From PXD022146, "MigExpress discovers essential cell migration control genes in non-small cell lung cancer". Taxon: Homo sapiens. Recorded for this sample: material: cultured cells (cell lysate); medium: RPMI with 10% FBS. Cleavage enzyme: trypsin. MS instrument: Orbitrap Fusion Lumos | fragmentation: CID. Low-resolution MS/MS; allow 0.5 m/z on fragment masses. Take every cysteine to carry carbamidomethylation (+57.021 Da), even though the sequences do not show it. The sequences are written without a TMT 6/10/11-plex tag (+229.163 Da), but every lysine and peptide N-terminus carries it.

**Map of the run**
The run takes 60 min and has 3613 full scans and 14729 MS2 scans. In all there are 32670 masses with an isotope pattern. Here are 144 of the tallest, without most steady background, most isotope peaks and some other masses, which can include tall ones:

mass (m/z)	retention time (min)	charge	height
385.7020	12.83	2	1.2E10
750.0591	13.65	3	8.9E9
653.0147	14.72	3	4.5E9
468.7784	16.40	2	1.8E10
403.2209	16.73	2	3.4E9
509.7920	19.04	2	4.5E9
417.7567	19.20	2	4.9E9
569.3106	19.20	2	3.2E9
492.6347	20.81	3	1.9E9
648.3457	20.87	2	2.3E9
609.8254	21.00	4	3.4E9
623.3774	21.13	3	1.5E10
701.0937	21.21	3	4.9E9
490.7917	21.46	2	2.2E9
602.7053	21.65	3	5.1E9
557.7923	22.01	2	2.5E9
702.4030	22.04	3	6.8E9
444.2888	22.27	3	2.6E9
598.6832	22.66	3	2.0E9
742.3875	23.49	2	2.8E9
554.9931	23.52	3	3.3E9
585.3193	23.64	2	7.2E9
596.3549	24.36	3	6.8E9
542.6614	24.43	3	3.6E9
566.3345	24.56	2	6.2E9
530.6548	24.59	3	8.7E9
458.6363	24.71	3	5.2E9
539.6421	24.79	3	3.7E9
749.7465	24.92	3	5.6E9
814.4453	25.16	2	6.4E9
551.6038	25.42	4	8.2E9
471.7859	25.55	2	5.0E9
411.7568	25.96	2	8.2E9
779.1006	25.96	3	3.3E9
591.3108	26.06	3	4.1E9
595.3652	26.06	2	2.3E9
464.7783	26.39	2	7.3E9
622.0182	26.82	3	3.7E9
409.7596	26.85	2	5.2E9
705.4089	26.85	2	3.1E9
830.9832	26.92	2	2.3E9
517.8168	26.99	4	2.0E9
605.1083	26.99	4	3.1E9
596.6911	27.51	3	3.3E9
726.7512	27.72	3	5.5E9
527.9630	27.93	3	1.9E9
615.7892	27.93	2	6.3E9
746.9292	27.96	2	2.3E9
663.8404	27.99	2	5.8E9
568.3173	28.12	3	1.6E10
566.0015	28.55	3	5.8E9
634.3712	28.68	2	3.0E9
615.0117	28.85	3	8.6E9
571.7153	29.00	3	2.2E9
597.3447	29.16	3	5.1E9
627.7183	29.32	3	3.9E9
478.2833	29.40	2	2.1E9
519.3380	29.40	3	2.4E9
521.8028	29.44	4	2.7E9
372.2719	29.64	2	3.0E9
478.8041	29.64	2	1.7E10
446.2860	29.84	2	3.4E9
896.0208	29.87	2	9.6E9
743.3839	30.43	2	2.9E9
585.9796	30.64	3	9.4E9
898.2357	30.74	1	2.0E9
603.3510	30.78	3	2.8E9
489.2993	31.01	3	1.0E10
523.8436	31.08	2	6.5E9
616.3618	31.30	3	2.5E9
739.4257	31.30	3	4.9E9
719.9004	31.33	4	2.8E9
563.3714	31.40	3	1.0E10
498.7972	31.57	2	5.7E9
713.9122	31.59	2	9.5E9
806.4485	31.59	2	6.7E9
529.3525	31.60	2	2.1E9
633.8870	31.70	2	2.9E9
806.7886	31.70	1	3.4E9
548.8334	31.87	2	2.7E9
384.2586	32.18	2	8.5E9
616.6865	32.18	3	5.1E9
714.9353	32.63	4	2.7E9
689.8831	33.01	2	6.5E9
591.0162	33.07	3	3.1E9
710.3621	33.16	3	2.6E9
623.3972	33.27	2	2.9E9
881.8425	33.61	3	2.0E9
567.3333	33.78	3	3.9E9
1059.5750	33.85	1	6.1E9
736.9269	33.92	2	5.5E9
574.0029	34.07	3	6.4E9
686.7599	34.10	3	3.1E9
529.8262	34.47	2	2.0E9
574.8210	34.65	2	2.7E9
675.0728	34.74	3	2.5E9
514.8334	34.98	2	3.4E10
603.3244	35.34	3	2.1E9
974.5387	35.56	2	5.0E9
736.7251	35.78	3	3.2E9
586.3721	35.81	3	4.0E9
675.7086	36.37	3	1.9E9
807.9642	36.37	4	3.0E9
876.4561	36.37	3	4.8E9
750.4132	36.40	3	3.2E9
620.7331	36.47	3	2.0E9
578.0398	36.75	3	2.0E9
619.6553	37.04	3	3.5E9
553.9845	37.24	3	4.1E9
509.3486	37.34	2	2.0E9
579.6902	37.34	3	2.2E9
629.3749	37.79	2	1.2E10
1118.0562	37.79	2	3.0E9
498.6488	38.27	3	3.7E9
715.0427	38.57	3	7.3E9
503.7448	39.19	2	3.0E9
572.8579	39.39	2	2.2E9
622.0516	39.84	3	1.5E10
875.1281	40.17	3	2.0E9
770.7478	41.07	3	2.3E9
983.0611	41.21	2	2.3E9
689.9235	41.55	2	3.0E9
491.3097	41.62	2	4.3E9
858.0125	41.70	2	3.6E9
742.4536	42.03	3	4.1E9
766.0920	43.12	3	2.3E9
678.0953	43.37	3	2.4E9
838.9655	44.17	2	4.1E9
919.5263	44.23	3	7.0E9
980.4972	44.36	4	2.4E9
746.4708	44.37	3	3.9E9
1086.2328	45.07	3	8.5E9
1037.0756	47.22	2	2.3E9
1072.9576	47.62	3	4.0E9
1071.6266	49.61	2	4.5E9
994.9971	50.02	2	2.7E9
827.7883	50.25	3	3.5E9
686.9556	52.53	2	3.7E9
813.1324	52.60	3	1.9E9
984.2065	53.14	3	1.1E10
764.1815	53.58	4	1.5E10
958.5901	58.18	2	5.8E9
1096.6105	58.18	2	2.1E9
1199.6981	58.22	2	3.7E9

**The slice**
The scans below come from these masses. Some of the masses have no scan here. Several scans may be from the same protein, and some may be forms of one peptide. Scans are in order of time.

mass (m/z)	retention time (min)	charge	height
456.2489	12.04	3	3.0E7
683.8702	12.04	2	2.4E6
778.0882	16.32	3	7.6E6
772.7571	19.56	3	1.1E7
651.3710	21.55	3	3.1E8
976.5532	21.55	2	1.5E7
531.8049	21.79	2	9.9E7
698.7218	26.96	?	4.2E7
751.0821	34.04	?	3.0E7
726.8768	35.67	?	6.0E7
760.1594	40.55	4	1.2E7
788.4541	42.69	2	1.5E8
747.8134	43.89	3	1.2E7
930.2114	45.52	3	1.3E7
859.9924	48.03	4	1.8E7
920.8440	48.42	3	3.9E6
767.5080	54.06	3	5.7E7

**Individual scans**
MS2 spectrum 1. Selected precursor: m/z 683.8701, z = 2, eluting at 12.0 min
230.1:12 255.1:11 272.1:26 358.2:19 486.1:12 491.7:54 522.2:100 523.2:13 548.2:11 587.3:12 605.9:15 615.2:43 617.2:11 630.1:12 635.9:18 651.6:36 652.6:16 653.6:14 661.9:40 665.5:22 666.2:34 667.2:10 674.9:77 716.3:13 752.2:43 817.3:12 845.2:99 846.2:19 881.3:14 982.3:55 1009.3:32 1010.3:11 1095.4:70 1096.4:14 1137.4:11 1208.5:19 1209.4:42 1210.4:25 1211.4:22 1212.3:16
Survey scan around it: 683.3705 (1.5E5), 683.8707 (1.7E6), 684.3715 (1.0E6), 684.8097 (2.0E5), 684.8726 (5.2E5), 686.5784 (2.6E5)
Best candidate: QQETEHIPR
Assignment confidence: 0.99
Protein: Protein CIP2A (CIP2A, Q8TCG1)
Fragment assignments:
- y4, 522.2
- b5, 845.2
- prec-H2O²⁺, 674.9
- b7, 1095.4
- b6, 982.3
- b6²⁺, 491.7
- y6, 752.2
- b3, 615.2
- y8, 1009.3
- y2, 272.1
- b1, 358.2
- b5 isotope, 846.2
- y7, 881.3
- b7 isotope, 1096.4
- y4 isotope, 523.2
- b4, 716.3
- b2, 486.1
- a3, 587.3
- a5, 817.3
- b7²⁺, 548.2
- y8 isotope, 1010.3
- y2-NH3, 255.1

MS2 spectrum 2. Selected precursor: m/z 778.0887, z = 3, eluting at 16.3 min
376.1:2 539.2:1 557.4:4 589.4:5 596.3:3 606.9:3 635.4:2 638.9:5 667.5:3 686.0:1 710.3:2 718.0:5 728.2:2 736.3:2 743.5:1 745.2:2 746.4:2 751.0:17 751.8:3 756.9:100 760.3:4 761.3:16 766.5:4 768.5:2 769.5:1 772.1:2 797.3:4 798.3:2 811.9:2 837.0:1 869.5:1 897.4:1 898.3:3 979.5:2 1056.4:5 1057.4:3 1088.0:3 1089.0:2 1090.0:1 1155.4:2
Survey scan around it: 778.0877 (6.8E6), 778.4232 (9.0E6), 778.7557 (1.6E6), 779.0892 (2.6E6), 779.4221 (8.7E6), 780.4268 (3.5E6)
Best candidate: M(+15.99)KENAEVGTTSNGYK
Assignment confidence: 0.99
Protein: Desmocollin-2 (DSC2, Q02487)
Fragment assignments:
- b6²⁺, 589.4
- b9²⁺, 718.0
- b7²⁺, 638.9
- y8, 1056.4
- y5, 797.3
- y8 isotope, 1057.4
- b8²⁺, 667.5
- y3, 596.3
- y6, 898.3
- prec-H2O³⁺, 772.1
- y4, 710.3
- y5 isotope, 798.3

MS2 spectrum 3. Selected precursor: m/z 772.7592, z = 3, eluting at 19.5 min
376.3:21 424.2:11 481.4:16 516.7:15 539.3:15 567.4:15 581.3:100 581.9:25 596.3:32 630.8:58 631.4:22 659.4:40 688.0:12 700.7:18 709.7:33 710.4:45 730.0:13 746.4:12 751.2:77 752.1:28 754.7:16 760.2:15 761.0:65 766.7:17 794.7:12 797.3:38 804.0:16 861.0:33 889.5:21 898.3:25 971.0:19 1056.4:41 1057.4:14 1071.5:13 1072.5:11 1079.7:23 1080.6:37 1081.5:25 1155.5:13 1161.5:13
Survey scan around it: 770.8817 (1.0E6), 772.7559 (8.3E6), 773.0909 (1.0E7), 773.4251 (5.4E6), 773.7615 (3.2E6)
Relative to scan 2, the neutral mass is about 15.99 Da lighter. Recurring here: that scan's y3, y4, y5, y6 and y8. Shifted by that mass, divided by the ion's charge: scan 2's b6²⁺ to 581.3, b7²⁺ to 630.8, b8²⁺ to 659.4, b9²⁺ to 709.7.
Best candidate: MKENAEVGTTSNGYK
Assignment confidence: 0.99
Protein: Desmocollin-2 (DSC2, Q02487)
Fragment assignments:
- b6²⁺, 581.3
- b7²⁺, 630.8
- y4, 710.4
- y8, 1056.4
- b8²⁺, 659.4
- y5, 797.3
- b12²⁺, 861.0
- b9²⁺, 709.7
- y3, 596.3
- y6, 898.3
- y1, 376.3
- b13²⁺, 889.5
- b14²⁺, 971.0
- prec-H2O³⁺, 766.7
- b11²⁺, 804.0
- b4²⁺, 481.4
- b5²⁺, 516.7
- y2, 539.3
- b10²⁺, 760.2
- y8 isotope, 1057.4
- b6, 1161.5
- y9, 1155.5
- b3²⁺, 424.2

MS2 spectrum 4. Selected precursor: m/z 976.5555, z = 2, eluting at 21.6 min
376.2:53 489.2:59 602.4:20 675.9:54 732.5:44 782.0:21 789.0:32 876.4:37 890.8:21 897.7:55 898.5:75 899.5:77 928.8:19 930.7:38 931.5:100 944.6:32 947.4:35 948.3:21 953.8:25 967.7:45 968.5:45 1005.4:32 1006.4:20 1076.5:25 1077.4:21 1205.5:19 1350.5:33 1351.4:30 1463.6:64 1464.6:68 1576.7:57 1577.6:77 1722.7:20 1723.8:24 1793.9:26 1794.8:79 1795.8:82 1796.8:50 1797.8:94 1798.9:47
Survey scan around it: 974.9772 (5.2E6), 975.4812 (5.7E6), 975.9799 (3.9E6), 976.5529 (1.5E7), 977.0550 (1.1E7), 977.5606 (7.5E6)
Best candidate: CKEENCAILK
Assignment confidence: 0.99
Protein: Thimet oligopeptidase (THOP1, P52888)
Fragment assignments:
- b8 isotope, 1464.6
- b8, 1463.6
- y2, 489.2
- b9, 1576.7
- b7²⁺, 675.9
- y1, 376.2
- prec-H2O²⁺, 967.7
- b8²⁺, 732.5
- b3, 876.4
- y6, 947.4
- b7, 1350.5
- b9²⁺, 789.0
- b4, 1005.4
- b7 isotope, 1351.4
- y7, 1076.5
- y9²⁺, 782.0
- y6 isotope, 948.3
- y7 isotope, 1077.4
- y3, 602.4
- b4 isotope, 1006.4
- y8, 1205.5

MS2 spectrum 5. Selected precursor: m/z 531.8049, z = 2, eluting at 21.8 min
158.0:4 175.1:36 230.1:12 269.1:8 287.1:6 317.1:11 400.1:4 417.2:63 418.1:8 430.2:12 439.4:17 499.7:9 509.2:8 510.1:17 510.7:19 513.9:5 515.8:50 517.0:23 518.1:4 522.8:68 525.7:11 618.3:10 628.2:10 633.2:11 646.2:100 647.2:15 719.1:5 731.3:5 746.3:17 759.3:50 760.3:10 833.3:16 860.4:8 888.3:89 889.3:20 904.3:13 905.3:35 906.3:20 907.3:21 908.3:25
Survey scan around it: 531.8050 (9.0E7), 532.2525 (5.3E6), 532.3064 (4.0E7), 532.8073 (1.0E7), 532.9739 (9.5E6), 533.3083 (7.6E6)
Best candidate: SLSEIER
Assignment confidence: 0.90
Alternative assignments: SLSELER (0.10)
The sequence fits with Ile and with Leu.
Protein: Huntingtin-interacting protein 1 (HIP1, O00291) (or a close relative)
Fragment assignments (first sequence):
- b4, 646.2
- b6, 888.3
- prec-H2O²⁺, 522.8
- y3, 417.2
- b5, 759.3
- y1, 175.1
- b6 isotope, 889.3
- y6, 746.3
- b4 isotope, 647.2
- b2, 430.2
- b1, 317.1
- y5, 633.2
- b5 isotope, 760.3
- b4-H2O, 628.2
- a4, 618.3
- a6, 860.4
- y3 isotope, 418.1
- y2-NH3, 287.1
- a5, 731.3
- y1-NH3, 158.0
- y3-NH3, 400.1

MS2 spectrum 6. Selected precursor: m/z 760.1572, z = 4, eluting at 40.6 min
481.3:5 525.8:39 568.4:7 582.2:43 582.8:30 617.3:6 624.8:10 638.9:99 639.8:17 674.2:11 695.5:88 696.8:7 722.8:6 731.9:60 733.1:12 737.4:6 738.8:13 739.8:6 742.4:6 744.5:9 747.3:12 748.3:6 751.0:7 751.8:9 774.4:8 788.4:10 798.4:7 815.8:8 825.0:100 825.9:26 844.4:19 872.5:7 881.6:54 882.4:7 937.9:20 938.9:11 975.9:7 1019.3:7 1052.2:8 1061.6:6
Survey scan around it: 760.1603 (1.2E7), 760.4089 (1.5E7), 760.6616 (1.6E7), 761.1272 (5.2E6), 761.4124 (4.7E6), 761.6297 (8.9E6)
Best candidate: IVGAPMHDLLLWN(+0.98)NATVTTCHSK
Assignment confidence: 0.55
Alternative assignments: IVGAPMHDLLLWNN(+0.98)ATVTTCHSK (0.40)
The doubt is over which residue is modified.
Protein: C-1-tetrahydrofolate synthase, cytoplasmic (MTHFD1, P11586)
Fragment assignments (first sequence):
- y12²⁺, 825.0
- b10²⁺, 638.9
- b11²⁺, 695.5
- y11²⁺, 731.9
- y13²⁺, 881.6
- b8²⁺, 525.8
- y14²⁺, 937.9
- y5-NH3, 844.4
- b12²⁺, 788.4
- y16²⁺, 1052.2
- y13-H2O²⁺, 872.5
- b6, 798.4
- y9²⁺, 617.3
- y4-H2O, 742.4
- y7, 1061.6
- b3-H2O, 481.3

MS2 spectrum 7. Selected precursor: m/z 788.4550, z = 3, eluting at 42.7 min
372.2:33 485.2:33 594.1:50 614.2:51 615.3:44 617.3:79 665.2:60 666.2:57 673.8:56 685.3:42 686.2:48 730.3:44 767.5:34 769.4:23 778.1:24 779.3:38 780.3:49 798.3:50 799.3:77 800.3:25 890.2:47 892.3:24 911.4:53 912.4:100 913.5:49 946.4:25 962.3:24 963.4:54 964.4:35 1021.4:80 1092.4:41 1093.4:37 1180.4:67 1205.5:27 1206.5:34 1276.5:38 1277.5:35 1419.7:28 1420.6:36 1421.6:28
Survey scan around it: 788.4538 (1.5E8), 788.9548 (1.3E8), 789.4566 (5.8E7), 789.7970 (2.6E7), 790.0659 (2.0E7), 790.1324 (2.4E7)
Best candidate: none found

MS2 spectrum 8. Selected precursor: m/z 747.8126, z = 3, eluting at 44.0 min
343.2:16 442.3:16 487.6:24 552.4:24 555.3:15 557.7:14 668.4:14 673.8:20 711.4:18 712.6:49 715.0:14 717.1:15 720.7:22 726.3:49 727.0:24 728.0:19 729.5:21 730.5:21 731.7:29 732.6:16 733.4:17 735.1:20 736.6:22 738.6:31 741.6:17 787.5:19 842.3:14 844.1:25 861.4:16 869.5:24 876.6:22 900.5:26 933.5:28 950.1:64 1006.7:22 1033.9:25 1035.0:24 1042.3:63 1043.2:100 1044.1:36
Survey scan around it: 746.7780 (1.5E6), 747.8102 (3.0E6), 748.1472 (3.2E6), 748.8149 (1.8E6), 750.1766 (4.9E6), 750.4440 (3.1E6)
Best candidate: IVILNNLEELKQK
Assignment confidence: 0.99
Protein: Pleckstrin homology-like domain family B member 2 (PHLDB2, Q86SQ0)
Fragment assignments:
- y12²⁺, 950.1
- b12²⁺, 933.5
- y11²⁺, 900.5
- y10²⁺, 844.1
- b11²⁺, 869.5
- y5²⁺, 552.4
- y8²⁺, 730.5
- y7²⁺, 673.8
- y9²⁺, 787.5
- b2, 442.3
- b1, 343.2
- y3, 861.4
- b3, 555.3
- b4, 668.4

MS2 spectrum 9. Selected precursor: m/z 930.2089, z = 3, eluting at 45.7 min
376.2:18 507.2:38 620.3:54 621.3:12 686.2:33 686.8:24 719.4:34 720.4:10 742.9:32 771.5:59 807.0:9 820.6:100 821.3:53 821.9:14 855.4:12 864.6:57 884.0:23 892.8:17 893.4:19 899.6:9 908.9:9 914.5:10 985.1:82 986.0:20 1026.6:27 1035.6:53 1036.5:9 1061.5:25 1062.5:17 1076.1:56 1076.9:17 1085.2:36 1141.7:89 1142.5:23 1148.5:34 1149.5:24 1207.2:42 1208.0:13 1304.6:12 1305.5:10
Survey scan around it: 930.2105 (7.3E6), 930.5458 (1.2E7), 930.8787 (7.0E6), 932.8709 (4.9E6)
Best candidate: KGEPVSAEDLGVSGALTVLMK
Assignment confidence: 0.99
Protein: C-1-tetrahydrofolate synthase, cytoplasmic (MTHFD1, P11586)
Fragment assignments:
- y5, 820.6
- b19²⁺, 1141.7
- b16²⁺, 985.1
- b11²⁺, 771.5
- b13²⁺, 864.6
- b18-H2O²⁺, 1076.1
- y3, 620.3
- b17²⁺, 1035.6
- b12²⁺, 821.3
- b20²⁺, 1207.2
- y2, 507.2
- b18²⁺, 1085.2
- y9, 1148.5
- y4, 719.4
- b9²⁺, 686.2
- b10²⁺, 742.9
- b17-H2O²⁺, 1026.6
- y8, 1061.5
- y9 isotope, 1149.5
- b14-H2O²⁺, 884.0
- b14²⁺, 893.4
- y1, 376.2
- y8 isotope, 1062.5
- b13-H2O²⁺, 855.4
- y11, 1304.6
- y3 isotope, 621.3
- y4 isotope, 720.4
- y11 isotope, 1305.5

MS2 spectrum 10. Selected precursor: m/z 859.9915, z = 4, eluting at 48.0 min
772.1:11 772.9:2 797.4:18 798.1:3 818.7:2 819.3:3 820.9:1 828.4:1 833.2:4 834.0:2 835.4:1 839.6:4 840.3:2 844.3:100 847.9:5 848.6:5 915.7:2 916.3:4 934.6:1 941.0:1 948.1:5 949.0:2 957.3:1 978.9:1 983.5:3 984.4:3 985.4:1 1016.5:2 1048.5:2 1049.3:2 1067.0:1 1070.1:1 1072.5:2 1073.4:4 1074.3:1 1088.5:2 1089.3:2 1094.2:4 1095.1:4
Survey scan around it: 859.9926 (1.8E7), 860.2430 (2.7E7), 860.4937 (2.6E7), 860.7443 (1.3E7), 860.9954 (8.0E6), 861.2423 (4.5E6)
Best candidate: SM(+15.99)VEQLDKFLNDTTKPVGLLLSER
Assignment confidence: 0.99
Protein: BRCA2 and CDKN1A-interacting protein (BCCIP, Q9P287)
Fragment assignments:
- y17³⁺, 797.4
- y12²⁺, 772.1
- b12²⁺, 948.1
- y9, 983.5
- b7, 1048.5
- b7 isotope, 1049.3

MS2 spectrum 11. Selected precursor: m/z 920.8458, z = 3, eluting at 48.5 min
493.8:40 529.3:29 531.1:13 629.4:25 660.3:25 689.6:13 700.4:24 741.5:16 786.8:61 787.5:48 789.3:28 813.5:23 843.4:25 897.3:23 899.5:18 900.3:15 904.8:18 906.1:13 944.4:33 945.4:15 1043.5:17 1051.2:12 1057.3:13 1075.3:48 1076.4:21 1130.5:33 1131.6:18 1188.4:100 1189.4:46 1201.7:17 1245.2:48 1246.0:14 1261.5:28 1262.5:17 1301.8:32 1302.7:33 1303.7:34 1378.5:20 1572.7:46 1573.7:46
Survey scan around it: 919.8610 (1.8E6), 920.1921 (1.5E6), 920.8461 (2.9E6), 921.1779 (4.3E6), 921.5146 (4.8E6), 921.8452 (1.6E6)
Best candidate: EATEEQSALPTLMSVMLAKPR
Assignment confidence: 0.99
Protein: Serine/threonine-protein kinase tousled-like 2 (TLK2, Q86UE8)
Fragment assignments:
- b9, 1188.4
- y12²⁺, 786.8
- b8, 1075.3
- b19²⁺, 1245.2
- b9 isotope, 1189.4
- y12 isotope, 1573.7
- y12, 1572.7
- y8, 1130.5
- y6, 944.4
- b5, 789.3
- y9, 1261.5
- y13²⁺, 843.4
- y3, 629.4
- b4, 660.3
- y4, 700.4
- y5, 813.5
- b8 isotope, 1076.4
- y8 isotope, 1131.6
- y7, 1043.5
- y9 isotope, 1262.5
- y20²⁺, 1201.7
- b12-H2O²⁺, 741.5
- y6 isotope, 945.4
- b3, 531.1
- b8-H2O, 1057.3
- y17²⁺, 1051.2

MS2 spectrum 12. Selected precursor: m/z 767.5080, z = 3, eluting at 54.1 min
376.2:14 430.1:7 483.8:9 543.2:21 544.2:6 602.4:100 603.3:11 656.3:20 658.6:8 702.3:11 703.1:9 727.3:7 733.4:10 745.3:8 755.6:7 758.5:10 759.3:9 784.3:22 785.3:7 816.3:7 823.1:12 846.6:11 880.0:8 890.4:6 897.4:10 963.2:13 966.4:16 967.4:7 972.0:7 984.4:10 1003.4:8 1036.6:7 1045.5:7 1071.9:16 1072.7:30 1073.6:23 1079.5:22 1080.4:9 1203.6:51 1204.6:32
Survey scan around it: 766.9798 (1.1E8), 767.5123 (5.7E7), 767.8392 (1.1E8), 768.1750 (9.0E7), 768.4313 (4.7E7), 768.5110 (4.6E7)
Best candidate: EALLQISIPFLLKK
Assignment confidence: 0.99
Protein: Protein Niban 2 (NIBAN2, Q96TA1)
Fragment assignments:
- y6²⁺, 602.4
- y6, 1203.6
- y6 isotope, 1204.6
- b5, 784.3
- b3, 543.2
- b4, 656.3
- y1, 376.2
- b13²⁺, 963.2
- y10²⁺, 823.1
- y8²⁺, 702.3
- y3, 846.6
- b7, 984.4
- y2, 733.4
- b6, 897.4
- b7-H2O²⁺, 483.8
- y11²⁺, 880.0
- b2, 430.1
- b5 isotope, 785.3
- y13²⁺, 972.0
- b3 isotope, 544.2

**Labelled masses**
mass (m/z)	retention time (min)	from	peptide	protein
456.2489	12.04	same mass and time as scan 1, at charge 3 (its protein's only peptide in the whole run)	QQETEHIPR	CIP2A (rests on one peptide)
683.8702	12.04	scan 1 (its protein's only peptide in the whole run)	QQETEHIPR	CIP2A (rests on one peptide)
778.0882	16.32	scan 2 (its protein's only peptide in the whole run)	M(+15.99)KENAEVGTTSNGYK	DSC2 (rests on one peptide)
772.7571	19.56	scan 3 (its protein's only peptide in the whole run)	MKENAEVGTTSNGYK	DSC2 (rests on one peptide)
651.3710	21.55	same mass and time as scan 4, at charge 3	CKEENCAILK	THOP1
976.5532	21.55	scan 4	CKEENCAILK	THOP1
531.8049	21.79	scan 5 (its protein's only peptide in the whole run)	SLSEIER	HIP1 (or a close relative) (rests on one peptide)
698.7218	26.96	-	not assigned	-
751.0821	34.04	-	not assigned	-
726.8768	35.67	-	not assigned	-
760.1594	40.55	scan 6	IVGAPMHDLLLWN(+0.98)NATVTTCHSK (site uncertain)	MTHFD1
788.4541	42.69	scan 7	not assigned	-
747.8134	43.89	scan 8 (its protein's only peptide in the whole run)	IVILNNLEELKQK	PHLDB2 (rests on one peptide)
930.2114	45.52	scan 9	KGEPVSAEDLGVSGALTVLMK	MTHFD1
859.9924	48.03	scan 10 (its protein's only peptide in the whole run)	SM(+15.99)VEQLDKFLNDTTKPVGLLLSER	BCCIP (rests on one peptide)
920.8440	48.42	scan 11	EATEEQSALPTLMSVMLAKPR	TLK2
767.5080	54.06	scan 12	EALLQISIPFLLKK	NIBAN2

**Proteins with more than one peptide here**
- Scans 6 and 9: 2 peptides of C-1-tetrahydrofolate synthase, cytoplasmic (MTHFD1, P11586). These scans cover residues 176-198 and 596-616 of its 935 residues.